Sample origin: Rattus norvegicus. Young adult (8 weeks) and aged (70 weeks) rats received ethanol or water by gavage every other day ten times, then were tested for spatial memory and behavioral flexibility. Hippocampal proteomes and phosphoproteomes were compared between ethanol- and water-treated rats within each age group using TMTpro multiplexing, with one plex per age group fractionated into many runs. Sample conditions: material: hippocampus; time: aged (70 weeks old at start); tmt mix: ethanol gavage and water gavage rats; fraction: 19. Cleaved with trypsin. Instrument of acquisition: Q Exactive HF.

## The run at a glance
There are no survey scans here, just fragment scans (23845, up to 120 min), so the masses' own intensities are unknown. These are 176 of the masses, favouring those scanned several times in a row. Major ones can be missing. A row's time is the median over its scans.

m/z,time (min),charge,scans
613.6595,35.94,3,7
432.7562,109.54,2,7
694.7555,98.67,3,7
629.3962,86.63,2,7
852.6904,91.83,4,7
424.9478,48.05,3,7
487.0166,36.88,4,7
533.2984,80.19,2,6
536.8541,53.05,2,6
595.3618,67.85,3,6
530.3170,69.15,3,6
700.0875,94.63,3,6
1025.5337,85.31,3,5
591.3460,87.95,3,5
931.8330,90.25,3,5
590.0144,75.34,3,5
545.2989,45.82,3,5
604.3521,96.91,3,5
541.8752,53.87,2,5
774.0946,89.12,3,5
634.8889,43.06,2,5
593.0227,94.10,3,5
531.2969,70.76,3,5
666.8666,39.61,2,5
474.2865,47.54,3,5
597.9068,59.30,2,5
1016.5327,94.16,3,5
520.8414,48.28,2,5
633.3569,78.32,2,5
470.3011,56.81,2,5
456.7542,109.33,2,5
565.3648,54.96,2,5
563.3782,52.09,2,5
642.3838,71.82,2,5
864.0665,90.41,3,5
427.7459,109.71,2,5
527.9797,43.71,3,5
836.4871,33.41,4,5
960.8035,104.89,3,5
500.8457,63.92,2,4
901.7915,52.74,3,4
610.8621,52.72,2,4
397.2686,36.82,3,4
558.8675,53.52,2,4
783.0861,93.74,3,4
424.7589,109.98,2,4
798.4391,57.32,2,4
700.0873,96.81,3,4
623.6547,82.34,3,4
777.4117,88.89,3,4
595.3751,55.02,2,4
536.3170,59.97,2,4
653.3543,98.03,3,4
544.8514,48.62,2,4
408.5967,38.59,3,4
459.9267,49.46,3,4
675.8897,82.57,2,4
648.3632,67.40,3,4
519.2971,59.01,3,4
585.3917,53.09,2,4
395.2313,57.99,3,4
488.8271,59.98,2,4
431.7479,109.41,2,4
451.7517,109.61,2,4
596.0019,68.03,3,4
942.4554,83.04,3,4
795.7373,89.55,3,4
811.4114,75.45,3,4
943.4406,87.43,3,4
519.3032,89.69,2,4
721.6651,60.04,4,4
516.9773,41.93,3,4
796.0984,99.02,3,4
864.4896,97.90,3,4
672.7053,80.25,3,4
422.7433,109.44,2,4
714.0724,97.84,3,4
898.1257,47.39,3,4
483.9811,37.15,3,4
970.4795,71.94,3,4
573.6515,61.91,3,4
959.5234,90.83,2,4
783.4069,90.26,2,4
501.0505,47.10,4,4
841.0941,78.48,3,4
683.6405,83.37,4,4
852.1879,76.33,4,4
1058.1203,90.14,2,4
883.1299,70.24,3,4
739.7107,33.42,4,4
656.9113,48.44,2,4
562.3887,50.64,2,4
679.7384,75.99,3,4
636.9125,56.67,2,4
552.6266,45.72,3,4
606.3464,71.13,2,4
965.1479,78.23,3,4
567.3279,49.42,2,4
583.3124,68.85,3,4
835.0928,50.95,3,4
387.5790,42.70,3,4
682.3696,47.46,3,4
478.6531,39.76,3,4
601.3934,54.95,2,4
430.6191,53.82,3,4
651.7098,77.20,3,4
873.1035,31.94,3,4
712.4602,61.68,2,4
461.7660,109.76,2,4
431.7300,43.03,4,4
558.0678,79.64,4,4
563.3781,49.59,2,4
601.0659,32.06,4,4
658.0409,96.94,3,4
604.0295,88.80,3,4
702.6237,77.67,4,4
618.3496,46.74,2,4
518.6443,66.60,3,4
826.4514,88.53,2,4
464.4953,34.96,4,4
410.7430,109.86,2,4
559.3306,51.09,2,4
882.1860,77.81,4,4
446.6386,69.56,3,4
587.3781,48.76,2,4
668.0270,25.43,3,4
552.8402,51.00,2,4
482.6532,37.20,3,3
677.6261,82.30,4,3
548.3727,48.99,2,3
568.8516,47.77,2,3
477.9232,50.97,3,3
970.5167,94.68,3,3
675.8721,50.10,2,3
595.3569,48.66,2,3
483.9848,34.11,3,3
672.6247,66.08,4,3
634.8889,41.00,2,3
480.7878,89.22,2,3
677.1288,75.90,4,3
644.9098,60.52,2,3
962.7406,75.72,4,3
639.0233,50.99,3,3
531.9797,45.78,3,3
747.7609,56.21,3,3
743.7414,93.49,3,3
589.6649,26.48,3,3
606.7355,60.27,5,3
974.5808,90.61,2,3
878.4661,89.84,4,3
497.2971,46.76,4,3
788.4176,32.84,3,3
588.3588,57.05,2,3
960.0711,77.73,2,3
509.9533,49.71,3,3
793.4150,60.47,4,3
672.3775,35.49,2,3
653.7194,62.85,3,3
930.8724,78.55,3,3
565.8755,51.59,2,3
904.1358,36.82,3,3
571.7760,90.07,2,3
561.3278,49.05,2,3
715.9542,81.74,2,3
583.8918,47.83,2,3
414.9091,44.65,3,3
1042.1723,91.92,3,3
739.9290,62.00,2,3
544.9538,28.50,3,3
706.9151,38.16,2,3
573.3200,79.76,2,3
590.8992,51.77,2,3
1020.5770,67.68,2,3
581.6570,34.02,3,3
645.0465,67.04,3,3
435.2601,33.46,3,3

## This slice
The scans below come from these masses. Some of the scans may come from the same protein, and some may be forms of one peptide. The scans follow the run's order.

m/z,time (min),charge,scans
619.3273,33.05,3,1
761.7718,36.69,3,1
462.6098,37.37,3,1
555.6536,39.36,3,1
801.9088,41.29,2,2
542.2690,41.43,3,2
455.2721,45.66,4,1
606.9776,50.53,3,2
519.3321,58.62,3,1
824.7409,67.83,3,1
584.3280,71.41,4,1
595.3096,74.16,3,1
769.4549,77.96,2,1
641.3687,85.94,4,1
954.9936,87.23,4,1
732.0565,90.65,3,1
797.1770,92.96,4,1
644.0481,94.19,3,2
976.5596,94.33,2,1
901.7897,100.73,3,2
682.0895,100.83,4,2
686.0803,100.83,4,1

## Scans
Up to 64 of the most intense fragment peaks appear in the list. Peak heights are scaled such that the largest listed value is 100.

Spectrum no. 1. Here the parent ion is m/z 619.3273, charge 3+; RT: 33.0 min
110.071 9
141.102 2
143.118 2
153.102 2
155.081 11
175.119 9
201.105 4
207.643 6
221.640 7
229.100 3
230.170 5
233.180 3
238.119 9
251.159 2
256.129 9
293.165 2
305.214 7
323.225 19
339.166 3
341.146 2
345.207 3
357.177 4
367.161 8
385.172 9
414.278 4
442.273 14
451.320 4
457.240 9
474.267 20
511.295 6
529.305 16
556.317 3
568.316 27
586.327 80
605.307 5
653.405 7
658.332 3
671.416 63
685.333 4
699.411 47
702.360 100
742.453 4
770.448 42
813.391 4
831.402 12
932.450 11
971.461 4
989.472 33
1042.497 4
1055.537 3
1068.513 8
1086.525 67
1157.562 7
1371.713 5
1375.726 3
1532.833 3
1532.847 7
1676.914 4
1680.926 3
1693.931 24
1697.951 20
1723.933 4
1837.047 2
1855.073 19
First choice: [TMTpro]-HSGIAPGTEPMPTTR
Probability: 0.99
Annotation: imm. H 110.071, int(PG) 155.081, y1 175.119, int(PM-CO) 201.105, b1²⁺ 221.640, int(PM) 229.100, int(PGT-H2O) 238.119, int(PGT) 256.129, intact tag 305.214, int(PGTE) 385.172, a1 414.278, b1 442.273, y4-NH3 457.240, y4 474.267, b2-H2O 511.295, b2 529.305, b3-H2O 568.316, b3 586.327, y5 605.307, a4 671.416, y6-NH3 685.333, b4 699.411, y6 702.360, a5 742.453, b5 770.448, y7-H2O 813.391, y7 831.402, y8 932.450, y9-H2O 971.461, y9 989.472, y10-H2O 1068.513, y10 1086.525, y11 1157.562

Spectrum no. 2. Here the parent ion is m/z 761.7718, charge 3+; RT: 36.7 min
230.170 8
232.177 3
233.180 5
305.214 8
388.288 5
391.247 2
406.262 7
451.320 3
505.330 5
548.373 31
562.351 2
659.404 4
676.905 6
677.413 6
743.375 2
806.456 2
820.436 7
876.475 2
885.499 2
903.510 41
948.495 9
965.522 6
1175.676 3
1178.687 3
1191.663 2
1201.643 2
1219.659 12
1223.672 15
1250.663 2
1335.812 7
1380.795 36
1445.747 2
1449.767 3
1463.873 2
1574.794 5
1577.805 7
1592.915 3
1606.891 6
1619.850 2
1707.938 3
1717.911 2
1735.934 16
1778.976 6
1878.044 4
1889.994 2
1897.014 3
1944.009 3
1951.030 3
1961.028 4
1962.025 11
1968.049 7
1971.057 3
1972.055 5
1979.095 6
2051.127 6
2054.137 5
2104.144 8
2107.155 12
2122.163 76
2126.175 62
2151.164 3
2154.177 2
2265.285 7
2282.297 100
First choice: [TMTpro]-TVGEEQK[TMTpro]PEEPK[TMTpro]
Probability: 0.99
Annotation: intact tag 305.214, b1 406.262, y1 451.320, b2 505.330, y2 548.373, b3 562.351, y3-H2O 659.404, y3 677.413, y4 806.456, b5 820.436, y5-H2O 885.499, y5 903.510, b6 948.495, y6 1335.812, b7 1380.795, y7 1463.873, y8 1592.915, b9 1606.891, a10 1707.938, b10-H2O 1717.911, b10 1735.934, y10 1778.976, y11 1878.044

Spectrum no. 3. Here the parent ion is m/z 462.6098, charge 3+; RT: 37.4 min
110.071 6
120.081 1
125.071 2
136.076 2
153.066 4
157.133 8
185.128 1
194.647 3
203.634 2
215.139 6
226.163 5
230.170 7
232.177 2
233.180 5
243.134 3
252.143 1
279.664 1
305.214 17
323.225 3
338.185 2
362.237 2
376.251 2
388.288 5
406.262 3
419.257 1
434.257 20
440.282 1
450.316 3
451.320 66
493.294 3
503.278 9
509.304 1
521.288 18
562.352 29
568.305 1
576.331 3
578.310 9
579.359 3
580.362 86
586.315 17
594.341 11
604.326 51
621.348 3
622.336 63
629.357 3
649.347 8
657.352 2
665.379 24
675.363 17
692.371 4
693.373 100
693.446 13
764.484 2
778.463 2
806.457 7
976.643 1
First choice: [TMTpro]-ESTAIEK[TMTpro]
Probability: 0.99
Annotation: int(AI-CO) 157.133, int(AI) 185.128, int(IE-CO) 215.139, y1²⁺ 226.163, int(IE) 243.134, intact tag 305.214, a1 406.262, b1 434.257, y1 451.320, a2 493.294, b2-H2O 503.278, b2 521.288, y2-H2O 562.352, y2 580.362, a3 594.341, b3-H2O 604.326, b3 622.336, a4 665.379, b4-H2O 675.363, b4 693.373, y3 693.446, y4 764.484, a5 778.463, b5 806.457

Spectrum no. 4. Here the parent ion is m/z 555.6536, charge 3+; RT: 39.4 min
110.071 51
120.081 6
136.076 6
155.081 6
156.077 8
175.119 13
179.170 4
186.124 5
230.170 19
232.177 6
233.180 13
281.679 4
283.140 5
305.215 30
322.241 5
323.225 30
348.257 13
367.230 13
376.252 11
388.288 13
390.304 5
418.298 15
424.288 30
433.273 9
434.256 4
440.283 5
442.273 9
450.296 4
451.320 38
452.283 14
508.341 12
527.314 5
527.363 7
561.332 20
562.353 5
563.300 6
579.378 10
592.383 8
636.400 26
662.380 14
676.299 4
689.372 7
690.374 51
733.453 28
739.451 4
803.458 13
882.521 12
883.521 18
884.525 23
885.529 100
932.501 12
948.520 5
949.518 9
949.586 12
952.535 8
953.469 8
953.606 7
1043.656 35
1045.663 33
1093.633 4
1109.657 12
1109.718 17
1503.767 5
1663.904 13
First choice: [TMTpro]-AGQELEPGQK[TMTpro]
Probability: 0.99
Annotation: y2-NH3²⁺ 281.679, int(PGQ) 283.140, intact tag 305.215, a1 348.257, y4²⁺ 367.230, b1 376.252, b2 433.273, y1 451.320, b3 561.332, y2-NH3 562.353, y2 579.378, y3 636.400, a4 662.380, b4 690.374, y4 733.453, b5 803.458, b6 932.501

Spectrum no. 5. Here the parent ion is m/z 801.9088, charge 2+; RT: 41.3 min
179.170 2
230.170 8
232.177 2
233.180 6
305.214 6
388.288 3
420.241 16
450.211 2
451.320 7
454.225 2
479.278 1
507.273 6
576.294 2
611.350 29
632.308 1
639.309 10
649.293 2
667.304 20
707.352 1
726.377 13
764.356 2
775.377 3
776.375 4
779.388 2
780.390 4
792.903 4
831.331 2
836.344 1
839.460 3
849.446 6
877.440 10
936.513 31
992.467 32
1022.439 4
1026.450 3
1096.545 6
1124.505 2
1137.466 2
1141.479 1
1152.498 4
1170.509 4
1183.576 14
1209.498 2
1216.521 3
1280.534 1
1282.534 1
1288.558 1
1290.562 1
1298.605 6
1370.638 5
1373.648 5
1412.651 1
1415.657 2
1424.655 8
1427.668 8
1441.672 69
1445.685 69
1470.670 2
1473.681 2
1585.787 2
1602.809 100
First choice: [TMTpro]-DSC[Carbamidomethyl]PLDC[Carbamidomethyl]K[TMTpro]
Probability: 0.99
Annotation: intact tag 305.214, b1 420.241, y1 451.320, a2 479.278, b2 507.273, y2 611.350, a3 639.309, b3-H2O 649.293, b3 667.304, y3 726.377, b4 764.356, precursor-H2O²⁺ 792.903, y4 839.460, a5 849.446, b5 877.440, y5 936.513, b6 992.467, y6 1096.545, a7 1124.505, b7 1152.498, y7 1183.576, precursor 1602.809

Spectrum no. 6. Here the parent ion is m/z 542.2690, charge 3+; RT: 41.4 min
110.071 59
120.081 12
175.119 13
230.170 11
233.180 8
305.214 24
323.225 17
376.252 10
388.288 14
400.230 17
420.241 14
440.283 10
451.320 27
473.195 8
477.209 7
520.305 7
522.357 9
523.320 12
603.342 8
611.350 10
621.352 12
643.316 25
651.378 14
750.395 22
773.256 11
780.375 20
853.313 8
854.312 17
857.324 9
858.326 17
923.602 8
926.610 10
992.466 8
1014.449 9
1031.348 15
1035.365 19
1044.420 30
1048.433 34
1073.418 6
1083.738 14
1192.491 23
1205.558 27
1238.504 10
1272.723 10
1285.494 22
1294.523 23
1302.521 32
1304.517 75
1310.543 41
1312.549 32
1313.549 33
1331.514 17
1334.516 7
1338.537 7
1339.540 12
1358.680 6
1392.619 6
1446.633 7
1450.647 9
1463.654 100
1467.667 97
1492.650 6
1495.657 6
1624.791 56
First choice: no confident match

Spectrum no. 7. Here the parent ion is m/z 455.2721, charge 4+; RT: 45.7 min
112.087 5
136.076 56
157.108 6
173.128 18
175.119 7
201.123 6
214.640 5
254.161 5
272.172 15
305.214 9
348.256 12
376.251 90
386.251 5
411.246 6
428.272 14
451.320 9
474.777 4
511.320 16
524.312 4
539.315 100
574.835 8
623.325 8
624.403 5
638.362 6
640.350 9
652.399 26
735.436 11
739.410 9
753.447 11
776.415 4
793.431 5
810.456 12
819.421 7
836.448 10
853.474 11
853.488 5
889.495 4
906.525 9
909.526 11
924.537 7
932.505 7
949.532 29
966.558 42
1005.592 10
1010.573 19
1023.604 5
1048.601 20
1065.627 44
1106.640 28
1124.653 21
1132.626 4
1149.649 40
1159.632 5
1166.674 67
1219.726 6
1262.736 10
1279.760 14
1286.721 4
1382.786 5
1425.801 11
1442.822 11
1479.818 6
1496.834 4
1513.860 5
First choice: [TMTpro]-AYLTVLGRPDRPR
Probability: 0.99
Annotation: imm. R-NH3 112.087, imm. Y 136.076, y1-H2O 157.108, int(TV-CO) 173.128, y1 175.119, int(TV) 201.123, y3²⁺ 214.640, y2-H2O 254.161, y2 272.172, intact tag 305.214, a1 348.256, b1 376.251, y3-NH3 411.246, y3 428.272, y8-H2O²⁺ 474.777, a2 511.320, y9-H2O²⁺ 524.312, b2 539.315, y10-H2O²⁺ 574.835, y5-NH3 623.325, a3 624.403, y5 640.350, b3 652.399, b4-H2O 735.436, b4 753.447, y7-NH3 836.448, y7 853.474, y8-NH3 949.532, y8 966.558, y9-NH3 1048.601, y9 1065.627, y10-NH3 1149.649, y10 1166.674, y11-NH3 1262.736, y11 1279.760, y12-NH3 1425.801, y12 1442.822

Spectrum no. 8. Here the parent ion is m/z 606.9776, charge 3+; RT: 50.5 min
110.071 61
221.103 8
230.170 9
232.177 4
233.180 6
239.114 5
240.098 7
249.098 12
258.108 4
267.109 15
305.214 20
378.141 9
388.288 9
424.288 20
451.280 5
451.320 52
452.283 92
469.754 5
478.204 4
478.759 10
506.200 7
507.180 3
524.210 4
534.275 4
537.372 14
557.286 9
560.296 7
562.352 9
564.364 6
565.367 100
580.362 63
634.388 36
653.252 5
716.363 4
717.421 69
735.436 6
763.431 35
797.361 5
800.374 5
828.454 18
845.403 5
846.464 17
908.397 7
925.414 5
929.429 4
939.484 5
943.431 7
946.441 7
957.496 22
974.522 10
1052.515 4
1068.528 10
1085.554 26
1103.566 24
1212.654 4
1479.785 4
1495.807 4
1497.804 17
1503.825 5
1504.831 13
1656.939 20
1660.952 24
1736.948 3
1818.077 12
First choice: [TMTpro]-FIC[Trioxidation]EQEHEK[TMTpro]
Probability: 0.90
Annotation: imm. H 110.071, int(EH-CO) 239.114, int(EQ-H2O) 240.098, int(EH-H2O) 249.098, int(EQ) 258.108, int(EH) 267.109, intact tag 305.214, a1 424.288, y1 451.320, b1 452.283, y5-H2O²⁺ 478.759, int(EQEH) 524.210, a2 537.372, y2-H2O 562.352, b2 565.367, y2 580.362, b3 716.363, y3 717.421, y4-H2O 828.454, b4 845.403, y4 846.464, y5-NH3 957.496, y5 974.522, y6-H2O 1085.554, y6 1103.566

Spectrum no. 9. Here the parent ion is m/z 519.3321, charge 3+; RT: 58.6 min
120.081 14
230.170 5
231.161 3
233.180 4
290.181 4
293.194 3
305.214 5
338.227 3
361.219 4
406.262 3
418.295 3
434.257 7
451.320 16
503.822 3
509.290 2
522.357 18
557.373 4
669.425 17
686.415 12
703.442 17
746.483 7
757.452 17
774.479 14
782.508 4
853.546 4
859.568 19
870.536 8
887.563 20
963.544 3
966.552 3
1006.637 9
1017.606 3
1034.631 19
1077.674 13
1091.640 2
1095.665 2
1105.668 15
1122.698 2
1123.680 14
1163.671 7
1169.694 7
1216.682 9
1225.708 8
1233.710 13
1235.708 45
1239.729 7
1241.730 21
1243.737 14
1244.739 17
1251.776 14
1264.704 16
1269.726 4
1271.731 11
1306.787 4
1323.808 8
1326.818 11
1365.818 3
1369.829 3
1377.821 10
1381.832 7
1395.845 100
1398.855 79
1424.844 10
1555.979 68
First choice: [TMTpro]-RIEAIFAK[TMTpro]
Probability: 0.99
Annotation: imm. F 120.081, b1²⁺ 231.161, intact tag 305.214, y1 451.320, y2 522.357, b2-NH3 557.373, y3 669.425, b3-NH3 686.415, b3 703.442, a4 746.483, b4-NH3 757.452, b4 774.479, y4 782.508, y5 853.546, a5 859.568, b5-NH3 870.536, b5 887.563, a6 1006.637, b6-NH3 1017.606, b6 1034.631, a7 1077.674, y7 1095.665, b7 1105.668, precursor 1555.979

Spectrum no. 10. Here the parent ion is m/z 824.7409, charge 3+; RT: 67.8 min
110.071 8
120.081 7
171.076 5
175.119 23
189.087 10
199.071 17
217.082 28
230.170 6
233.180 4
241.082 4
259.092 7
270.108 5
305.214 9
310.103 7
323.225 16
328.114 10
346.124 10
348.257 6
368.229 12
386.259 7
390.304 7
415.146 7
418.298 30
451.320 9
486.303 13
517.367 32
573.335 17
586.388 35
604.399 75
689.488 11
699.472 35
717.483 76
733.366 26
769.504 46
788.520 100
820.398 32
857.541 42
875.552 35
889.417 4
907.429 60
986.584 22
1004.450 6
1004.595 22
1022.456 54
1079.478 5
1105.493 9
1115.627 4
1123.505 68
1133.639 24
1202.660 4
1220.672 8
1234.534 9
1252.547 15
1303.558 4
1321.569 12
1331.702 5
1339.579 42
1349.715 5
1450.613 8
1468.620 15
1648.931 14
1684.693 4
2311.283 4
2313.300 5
First choice: [TMTpro]-IVSIASEESETDSSC[Carbamidomethyl]STPLR
Probability: 0.99
Annotation: int(ST-H2O) 171.076, y1 175.119, int(ST) 189.087, int(SE-H2O) 199.071, int(SE) 217.082, int(EE-H2O) 241.082, int(EE) 259.092, intact tag 305.214, int(SEE-H2O) 328.114, int(SEE) 346.124, y3-NH3 368.229, a1 390.304, b1 418.298, y4 486.303, b2 517.367, y5 573.335, b3-H2O 586.388, b3 604.399, a4 689.488, b4-H2O 699.472, b4 717.483, y6 733.366, b5 788.520, y7 820.398, b6-H2O 857.541, b6 875.552, y8-H2O 889.417, y8 907.429, b7-H2O 986.584, y9-H2O 1004.450, b7 1004.595, y9 1022.456, y10-H2O 1105.493, b8-H2O 1115.627, y10 1123.505, b8 1133.639, b9-H2O 1202.660, b9 1220.672, y11-H2O 1234.534, y11 1252.547, y12-H2O 1321.569, b10-H2O 1331.702, y12 1339.579, b10 1349.715, y13-H2O 1450.613, y13 1468.620, y15 1684.693

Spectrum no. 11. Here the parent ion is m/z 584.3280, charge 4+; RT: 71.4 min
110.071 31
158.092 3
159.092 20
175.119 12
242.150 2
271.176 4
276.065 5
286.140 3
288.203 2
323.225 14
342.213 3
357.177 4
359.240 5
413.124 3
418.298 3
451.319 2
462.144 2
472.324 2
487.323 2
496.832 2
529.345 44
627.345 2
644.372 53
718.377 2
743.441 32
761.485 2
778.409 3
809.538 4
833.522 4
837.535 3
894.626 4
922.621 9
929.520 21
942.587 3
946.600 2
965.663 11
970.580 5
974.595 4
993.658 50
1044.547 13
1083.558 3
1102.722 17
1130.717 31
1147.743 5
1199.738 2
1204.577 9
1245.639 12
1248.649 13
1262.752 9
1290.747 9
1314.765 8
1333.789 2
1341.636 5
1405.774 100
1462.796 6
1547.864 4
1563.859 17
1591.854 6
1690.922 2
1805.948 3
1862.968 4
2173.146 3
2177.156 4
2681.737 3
First choice: no reliable match

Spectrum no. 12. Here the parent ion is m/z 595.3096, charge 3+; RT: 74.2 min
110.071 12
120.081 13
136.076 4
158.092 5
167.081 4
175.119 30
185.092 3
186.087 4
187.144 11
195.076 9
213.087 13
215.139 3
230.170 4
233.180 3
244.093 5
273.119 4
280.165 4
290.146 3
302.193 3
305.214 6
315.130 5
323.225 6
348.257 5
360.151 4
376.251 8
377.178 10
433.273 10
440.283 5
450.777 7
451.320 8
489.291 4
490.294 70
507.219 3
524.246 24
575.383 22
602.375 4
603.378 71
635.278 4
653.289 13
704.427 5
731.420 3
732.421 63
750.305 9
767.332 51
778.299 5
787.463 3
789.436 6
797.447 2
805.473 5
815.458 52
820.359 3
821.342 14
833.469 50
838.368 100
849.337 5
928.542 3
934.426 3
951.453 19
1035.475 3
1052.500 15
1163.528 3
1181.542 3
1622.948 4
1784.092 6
First choice: [TMTpro]-AGGIETIANEFSDR
Probability: 0.99
Annotation: imm. F 120.081, y1-NH3 158.092, y1 175.119, int(AN) 186.087, int(TI-CO) 187.144, int(TI) 215.139, int(NE) 244.093, y2-NH3 273.119, y2 290.146, intact tag 305.214, int(ANE) 315.130, a1 348.257, y3-NH3 360.151, b1 376.251, y3 377.178, b2 433.273, b3 490.294, y4-NH3 507.219, y4 524.246, a4 575.383, b4 603.378, y5-H2O 635.278, y5 653.289, a5 704.427, b5 732.421, y6-NH3 750.305, y6 767.332, a6 805.473, b6-H2O 815.458, y7-H2O 820.359, y7-NH3 821.342, b6 833.469, y7 838.368, b7-H2O 928.542, y8-NH3 934.426, y8 951.453, y9-NH3 1035.475, y9 1052.500, y10-H2O 1163.528, y10 1181.542

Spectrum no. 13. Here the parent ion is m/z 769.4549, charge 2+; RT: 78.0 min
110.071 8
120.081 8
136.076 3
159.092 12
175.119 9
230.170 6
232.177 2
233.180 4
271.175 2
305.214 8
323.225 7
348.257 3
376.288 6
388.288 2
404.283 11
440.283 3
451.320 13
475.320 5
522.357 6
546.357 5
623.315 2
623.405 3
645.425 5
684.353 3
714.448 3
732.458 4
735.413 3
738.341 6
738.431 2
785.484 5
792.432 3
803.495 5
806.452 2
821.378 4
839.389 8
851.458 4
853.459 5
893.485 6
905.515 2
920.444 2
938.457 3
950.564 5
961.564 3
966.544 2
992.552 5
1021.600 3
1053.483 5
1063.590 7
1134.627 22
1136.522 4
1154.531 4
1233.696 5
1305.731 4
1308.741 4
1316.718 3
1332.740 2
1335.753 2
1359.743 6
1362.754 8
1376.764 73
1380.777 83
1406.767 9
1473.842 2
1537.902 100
First choice: [TMTpro]-VAAVSAFAQTLR
Probability: 0.99
Annotation: imm. F 120.081, y1 175.119, y2-NH3 271.175, intact tag 305.214, a1 376.288, b1 404.283, b2 475.320, b3 546.357, b4 645.425, b5-H2O 714.448, b5 732.458, y6 735.413, b6-H2O 785.484, b6 803.495, y7 806.452, y8 893.485, b7 950.564, y9 992.552, b8 1021.600, y10 1063.590, y11 1134.627, precursor 1537.902

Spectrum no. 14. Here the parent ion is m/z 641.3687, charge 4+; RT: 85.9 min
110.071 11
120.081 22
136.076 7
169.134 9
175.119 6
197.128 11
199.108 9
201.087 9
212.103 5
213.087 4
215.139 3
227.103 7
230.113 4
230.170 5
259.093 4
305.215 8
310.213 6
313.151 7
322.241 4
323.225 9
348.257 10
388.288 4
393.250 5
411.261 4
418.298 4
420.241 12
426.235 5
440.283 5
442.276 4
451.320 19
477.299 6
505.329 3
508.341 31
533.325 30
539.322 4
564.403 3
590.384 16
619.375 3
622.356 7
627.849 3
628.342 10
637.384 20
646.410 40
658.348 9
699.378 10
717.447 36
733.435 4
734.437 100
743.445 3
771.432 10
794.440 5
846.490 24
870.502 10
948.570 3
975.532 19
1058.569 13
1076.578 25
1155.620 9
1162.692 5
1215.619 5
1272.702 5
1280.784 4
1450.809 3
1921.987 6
First choice: [TMTpro]-DIIAEETPVLTQTLPEGK[TMTpro]
Probability: 0.99
Annotation: int(PV-CO) 169.134, int(PV) 197.128, int(TP) 199.108, int(AE) 201.087, int(TQ-H2O) 212.103, int(LT) 215.139, int(PE) 227.103, int(TQ) 230.113, int(EE) 259.093, intact tag 305.215, int(PVL) 310.213, int(TPVL) 411.261, b1 420.241, y1 451.320, a2 505.329, y2 508.341, b2 533.325, int(PVLTQ) 539.322, y3-H2O 619.375, y3 637.384, b3 646.410, b4 717.447, y4 734.437, b5 846.490, y6 948.570, b6 975.532, b7-H2O 1058.569, b7 1076.578, b8-H2O 1155.620, b9 1272.702

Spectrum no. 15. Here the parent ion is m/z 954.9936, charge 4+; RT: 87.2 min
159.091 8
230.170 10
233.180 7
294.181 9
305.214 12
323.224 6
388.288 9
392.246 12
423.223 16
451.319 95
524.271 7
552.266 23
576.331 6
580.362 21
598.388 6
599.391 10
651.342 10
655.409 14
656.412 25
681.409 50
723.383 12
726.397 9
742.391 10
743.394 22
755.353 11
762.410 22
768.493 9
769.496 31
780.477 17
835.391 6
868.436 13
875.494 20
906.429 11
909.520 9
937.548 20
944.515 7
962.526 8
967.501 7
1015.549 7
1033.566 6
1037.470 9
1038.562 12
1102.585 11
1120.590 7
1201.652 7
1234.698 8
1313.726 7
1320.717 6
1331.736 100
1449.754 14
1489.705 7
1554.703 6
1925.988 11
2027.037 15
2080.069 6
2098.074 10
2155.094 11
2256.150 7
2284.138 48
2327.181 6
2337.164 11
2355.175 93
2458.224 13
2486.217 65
First choice: [TMTpro]-SPSWISASVTEPLEHTAGEAMPPVEEVTEK[TMTpro]
Probability: 0.99
Annotation: imm. W 159.091, int(PPV) 294.181, intact tag 305.214, b1 392.246, int(PPVE) 423.223, y1 451.319, int(PPVEE) 552.266, b3 576.331, y2 580.362, y3 681.409, y10-NH3²⁺ 723.383, b4 762.410, y4 780.477, b5 875.494, y5 909.520, b6-H2O 944.515, b6 962.526, b7-H2O 1015.549, b7 1033.566, y6 1038.562, b8-H2O 1102.585, b8 1120.590, b9-H2O 1201.652, y9-H2O 1313.726, b10 1320.717, y9 1331.736, b11 1449.754, b15 1925.988, b16 2027.037, b17-H2O 2080.069, b17 2098.074, b18 2155.094, a19 2256.150, b19 2284.138, a20 2327.181, b20-H2O 2337.164, b20 2355.175, a21 2458.224, b21 2486.217

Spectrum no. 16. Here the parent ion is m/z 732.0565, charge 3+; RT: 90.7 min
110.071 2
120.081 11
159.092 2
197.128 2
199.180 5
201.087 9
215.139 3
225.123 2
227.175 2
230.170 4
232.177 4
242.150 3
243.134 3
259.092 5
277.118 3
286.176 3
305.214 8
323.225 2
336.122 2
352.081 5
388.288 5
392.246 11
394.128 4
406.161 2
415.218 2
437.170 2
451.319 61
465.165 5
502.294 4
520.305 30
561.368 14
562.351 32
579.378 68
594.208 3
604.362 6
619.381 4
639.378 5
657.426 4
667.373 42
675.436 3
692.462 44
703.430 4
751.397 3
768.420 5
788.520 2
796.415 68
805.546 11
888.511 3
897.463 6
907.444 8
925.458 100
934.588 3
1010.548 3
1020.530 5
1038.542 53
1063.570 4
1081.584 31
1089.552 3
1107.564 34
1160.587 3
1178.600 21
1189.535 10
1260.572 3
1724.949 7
First choice: [TMTpro]-SQFEELC[Trioxidation]AELLQK[TMTpro]
Probability: 0.90
Annotation: imm. F 120.081, int(LL-CO) 199.180, int(AE) 201.087, int(EL-CO) 215.139, int(EL-H2O) 225.123, int(LL) 227.175, int(LQ) 242.150, int(EL) 243.134, int(EE) 259.092, int(FE) 277.118, intact tag 305.214, int(LC[Trioxidation]A) 336.122, int(C[Trioxidation]AE) 352.081, b1 392.246, int(ELC[Trioxidation]) 394.128, int(FEE) 406.161, y1 451.319, int(ELC[Trioxidation]A) 465.165, b2-H2O 502.294, b2 520.305, y2-H2O 561.368, y2-NH3 562.351, y2 579.378, a3 639.378, b3 667.373, y3-NH3 675.436, y3 692.462, a4 768.420, y4-NH3 788.520, b4 796.415, y4 805.546, a5 897.463, b5-H2O 907.444, b5 925.458, y5 934.588, a6 1010.548, b6-H2O 1020.530, b6 1038.542, b7 1189.535, b8 1260.572

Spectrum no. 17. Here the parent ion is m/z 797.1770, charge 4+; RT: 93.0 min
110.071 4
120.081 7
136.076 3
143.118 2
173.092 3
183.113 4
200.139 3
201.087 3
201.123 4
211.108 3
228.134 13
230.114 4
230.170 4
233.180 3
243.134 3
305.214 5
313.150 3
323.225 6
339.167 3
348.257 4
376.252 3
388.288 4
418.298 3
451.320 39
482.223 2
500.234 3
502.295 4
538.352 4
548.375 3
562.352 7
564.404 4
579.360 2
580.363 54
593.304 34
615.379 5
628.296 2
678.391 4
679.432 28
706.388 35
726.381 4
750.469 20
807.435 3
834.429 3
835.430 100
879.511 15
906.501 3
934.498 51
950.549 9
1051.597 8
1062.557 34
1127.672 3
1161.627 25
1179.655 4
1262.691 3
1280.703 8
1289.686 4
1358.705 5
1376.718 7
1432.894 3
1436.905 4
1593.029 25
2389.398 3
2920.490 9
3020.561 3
First choice: [TMTpro]-AGC[Carbamidomethyl]IEVQVQSLDTTVTQTAEAVEK[TMTpro]
Probability: 0.99
Annotation: int(TA) 173.092, int(SL-H2O) 183.113, int(VQ-CO) 200.139, int(AE) 201.087, int(SL) 201.123, int(VQ) 228.134, int(TQ) 230.114, int(IE) 243.134, intact tag 305.214, a1 348.257, b1 376.252, y1 451.320, y2-H2O 562.352, y2 580.363, b3 593.304, a4 678.391, y3 679.432, b4 706.388, y4 750.469, a5 807.435, b5 835.430, y5 879.511, a6 906.501, b6 934.498, y6 950.549, y7 1051.597, b7 1062.557, b8 1161.627, y8 1179.655, y9-H2O 1262.691, y9 1280.703, b9 1289.686, b10-H2O 1358.705, b10 1376.718

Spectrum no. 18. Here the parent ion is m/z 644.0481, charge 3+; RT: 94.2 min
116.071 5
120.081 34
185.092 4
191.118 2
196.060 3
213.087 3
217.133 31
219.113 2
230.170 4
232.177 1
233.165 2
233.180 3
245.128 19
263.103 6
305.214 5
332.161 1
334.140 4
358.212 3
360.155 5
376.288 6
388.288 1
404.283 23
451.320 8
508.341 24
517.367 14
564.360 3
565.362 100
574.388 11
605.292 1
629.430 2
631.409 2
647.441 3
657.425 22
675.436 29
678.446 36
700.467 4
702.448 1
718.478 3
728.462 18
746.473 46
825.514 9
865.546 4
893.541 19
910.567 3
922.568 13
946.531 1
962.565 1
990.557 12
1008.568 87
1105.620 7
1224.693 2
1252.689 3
First choice: [TMTpro]-VLGTAFDPFLGGK[TMTpro]
Probability: 0.99
Annotation: imm. F 120.081, int(DP-CO) 185.092, int(AF-CO) 191.118, int(DP) 213.087, int(PF-CO) 217.133, int(AF) 219.113, int(PF) 245.128, int(FD) 263.103, intact tag 305.214, int(AFD) 334.140, int(PFL) 358.212, int(FDP) 360.155, a1 376.288, b1 404.283, y1 451.320, y2 508.341, b2 517.367, y3 565.362, b3 574.388, a4 647.441, b4-H2O 657.425, b4 675.436, y4 678.446, a5 718.478, b5-H2O 728.462, b5 746.473, y5 825.514, a6 865.546, b6 893.541, y6 922.568, b7-H2O 990.557, b7 1008.568, b8 1105.620, a9 1224.693, b9 1252.689

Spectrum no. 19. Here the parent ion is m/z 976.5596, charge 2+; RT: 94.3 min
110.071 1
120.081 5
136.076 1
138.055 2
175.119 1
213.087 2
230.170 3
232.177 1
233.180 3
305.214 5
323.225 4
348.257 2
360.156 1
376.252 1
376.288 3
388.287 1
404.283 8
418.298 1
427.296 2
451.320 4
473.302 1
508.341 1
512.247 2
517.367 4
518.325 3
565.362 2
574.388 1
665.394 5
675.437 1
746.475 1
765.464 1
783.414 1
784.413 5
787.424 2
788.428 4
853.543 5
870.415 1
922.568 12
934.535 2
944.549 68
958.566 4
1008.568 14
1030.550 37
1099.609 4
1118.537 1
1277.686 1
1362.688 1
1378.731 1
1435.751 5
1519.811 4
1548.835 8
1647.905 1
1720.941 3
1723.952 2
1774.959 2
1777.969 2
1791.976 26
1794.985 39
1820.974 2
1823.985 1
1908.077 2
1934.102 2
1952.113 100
Compared with scan 18, the neutral mass is about 21.98 Da heavier. The peaks in common include that scan's b2, b3, b4, b5, y1, y2, y3 and y6. Shifted by that mass: scan 18's b7 to 1030.550.
First choice: [TMTpro]-VLGTAFDPFLGGK[TMTpro] with a sodium ion in place of a proton (+21.982 Da) (unlocalised)
Probability: 0.90
Annotation: imm. F 120.081, intact tag 305.214, a1 376.288, b1 404.283, y1 451.320, y2 508.341, b2 517.367, y3 565.362, b3 574.388, b4 675.437, b5 746.475, y6 922.568, b7 1030.550, y9 1277.686, y10 1378.731, y11 1435.751, y12 1548.835, precursor 1952.113

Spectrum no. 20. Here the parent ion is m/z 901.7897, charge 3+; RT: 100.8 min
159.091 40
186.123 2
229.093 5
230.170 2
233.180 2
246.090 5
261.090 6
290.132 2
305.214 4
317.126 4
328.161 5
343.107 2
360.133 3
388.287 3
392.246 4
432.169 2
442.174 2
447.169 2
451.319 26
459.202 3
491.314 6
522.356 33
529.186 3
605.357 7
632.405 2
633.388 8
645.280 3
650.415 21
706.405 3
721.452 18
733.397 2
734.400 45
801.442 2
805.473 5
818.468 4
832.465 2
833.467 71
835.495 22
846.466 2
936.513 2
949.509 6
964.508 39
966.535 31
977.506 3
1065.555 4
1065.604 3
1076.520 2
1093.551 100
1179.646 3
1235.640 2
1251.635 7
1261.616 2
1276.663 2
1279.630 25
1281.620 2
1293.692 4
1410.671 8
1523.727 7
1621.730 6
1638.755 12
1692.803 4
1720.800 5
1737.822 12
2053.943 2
First choice: [TMTpro]-SVNEVMEWMNNVMNAQAK[TMTpro]
Probability: 0.99
Annotation: imm. W 159.091, int(NN) 229.093, int(MN) 246.090, int(ME) 261.090, intact tag 305.214, int(MNA) 317.126, int(NNV) 328.161, int(MNN) 360.133, b1 392.246, int(WMN) 432.169, int(MEW) 447.169, y1 451.319, int(MNNV) 459.202, b2 491.314, y2 522.356, b3 605.357, y3-H2O 632.405, y3-NH3 633.388, y3 650.415, a4 706.405, y4 721.452, b4 734.400, a5 805.473, y5-NH3 818.468, b5 833.467, y5 835.495, a6 936.513, y6-NH3 949.509, b6 964.508, y6 966.535, a7 1065.555, y7 1065.604, b7-NH3 1076.520, b7 1093.551, y8 1179.646, a8 1251.635, b8-H2O 1261.616, y9-NH3 1276.663, b8 1279.630, y9 1293.692, b9 1410.671, b11-NH3 1621.730, b11 1638.755, b12-NH3 1720.800, b12 1737.822, b15 2053.943

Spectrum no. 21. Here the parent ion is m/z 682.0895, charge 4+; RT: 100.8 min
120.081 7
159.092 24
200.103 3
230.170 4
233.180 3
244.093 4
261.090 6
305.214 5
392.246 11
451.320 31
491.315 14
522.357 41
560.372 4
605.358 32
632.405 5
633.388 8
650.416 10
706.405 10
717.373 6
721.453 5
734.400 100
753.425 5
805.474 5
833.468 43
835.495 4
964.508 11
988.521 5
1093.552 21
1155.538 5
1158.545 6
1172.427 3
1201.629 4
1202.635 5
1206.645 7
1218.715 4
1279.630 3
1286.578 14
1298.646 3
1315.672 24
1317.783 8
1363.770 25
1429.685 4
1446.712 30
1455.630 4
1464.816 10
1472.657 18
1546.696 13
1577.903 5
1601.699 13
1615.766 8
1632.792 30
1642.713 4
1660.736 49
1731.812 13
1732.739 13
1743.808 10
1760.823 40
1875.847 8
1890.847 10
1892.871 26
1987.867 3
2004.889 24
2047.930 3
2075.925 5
First choice: unassigned

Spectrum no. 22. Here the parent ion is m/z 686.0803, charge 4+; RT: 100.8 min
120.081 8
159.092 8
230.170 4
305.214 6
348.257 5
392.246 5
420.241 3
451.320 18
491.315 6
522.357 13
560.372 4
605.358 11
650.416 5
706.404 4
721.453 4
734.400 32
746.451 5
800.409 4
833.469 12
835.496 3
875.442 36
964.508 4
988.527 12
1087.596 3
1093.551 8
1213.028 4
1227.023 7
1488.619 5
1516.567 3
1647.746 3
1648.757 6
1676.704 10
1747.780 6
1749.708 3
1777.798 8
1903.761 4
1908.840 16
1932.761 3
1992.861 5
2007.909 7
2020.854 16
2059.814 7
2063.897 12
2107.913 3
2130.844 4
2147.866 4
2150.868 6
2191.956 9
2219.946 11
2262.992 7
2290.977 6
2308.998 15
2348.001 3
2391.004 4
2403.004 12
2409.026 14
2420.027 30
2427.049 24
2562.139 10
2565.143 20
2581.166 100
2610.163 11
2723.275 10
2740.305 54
First choice: no confident match

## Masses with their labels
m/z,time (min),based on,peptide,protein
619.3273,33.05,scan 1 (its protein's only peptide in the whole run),[TMTpro]-HSGIAPGTEPMPTTR,Cul9 (rests on one peptide)
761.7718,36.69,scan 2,[TMTpro]-TVGEEQK[TMTpro]PEEPK[TMTpro],Akap12
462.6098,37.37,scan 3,[TMTpro]-ESTAIEK[TMTpro],Akap12
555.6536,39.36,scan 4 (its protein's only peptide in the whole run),[TMTpro]-AGQELEPGQK[TMTpro],Pdcd11 (rests on one peptide)
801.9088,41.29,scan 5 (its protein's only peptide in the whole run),[TMTpro]-DSC[Carbamidomethyl]PLDC[Carbamidomethyl]K[TMTpro],Srsf3 (rests on one peptide)
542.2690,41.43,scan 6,unlabelled,-
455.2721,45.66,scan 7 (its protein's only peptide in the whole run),[TMTpro]-AYLTVLGRPDRPR,Nfasc (rests on one peptide)
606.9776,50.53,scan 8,[TMTpro]-FIC[Trioxidation]EQEHEK[TMTpro],Hsph1
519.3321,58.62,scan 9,[TMTpro]-RIEAIFAK[TMTpro],Camsap3
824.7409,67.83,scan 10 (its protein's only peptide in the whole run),[TMTpro]-IVSIASEESETDSSC[Carbamidomethyl]STPLR,Trak2 (rests on one peptide)
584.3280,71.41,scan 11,unlabelled,-
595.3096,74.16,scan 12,[TMTpro]-AGGIETIANEFSDR,Hsph1
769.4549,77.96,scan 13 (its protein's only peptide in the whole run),[TMTpro]-VAAVSAFAQTLR,Rfx3 (rests on one peptide)
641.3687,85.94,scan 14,[TMTpro]-DIIAEETPVLTQTLPEGK[TMTpro],Akap12
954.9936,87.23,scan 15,[TMTpro]-SPSWISASVTEPLEHTAGEAMPPVEEVTEK[TMTpro],Akap12
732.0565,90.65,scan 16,[TMTpro]-SQFEELC[Trioxidation]AELLQK[TMTpro],Hsph1
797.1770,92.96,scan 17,[TMTpro]-AGC[Carbamidomethyl]IEVQVQSLDTTVTQTAEAVEK[TMTpro],Akap12
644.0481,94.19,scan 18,[TMTpro]-VLGTAFDPFLGGK[TMTpro],Hsph1
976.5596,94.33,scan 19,"[TMTpro]-VLGTAFDPFLGGK[TMTpro] and a sodium ion in place of a proton (+21.982 Da), position not fixed by the fragments",Hsph1
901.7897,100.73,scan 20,[TMTpro]-SVNEVMEWMNNVMNAQAK[TMTpro],Hsph1
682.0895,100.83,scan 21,unlabelled,-
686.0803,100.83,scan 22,unlabelled,-

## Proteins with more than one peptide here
- Scans 2, 3, 14, 15 and 17: 5 peptides of A-kinase anchor protein 12 (Akap12, Q5QD51). These scans cover residues 646-657, 890-937, 1361-1384 and 1482-1488 of its 1687 residues.
- Scans 8, 12, 16, 18, 19 and 20: 5 peptides of Heat shock protein 105 kDa (Hsph1, Q66HA8). These scans cover residues 20-33, 222-234, 304-316, 657-665 and 755-772 of its 858 residues.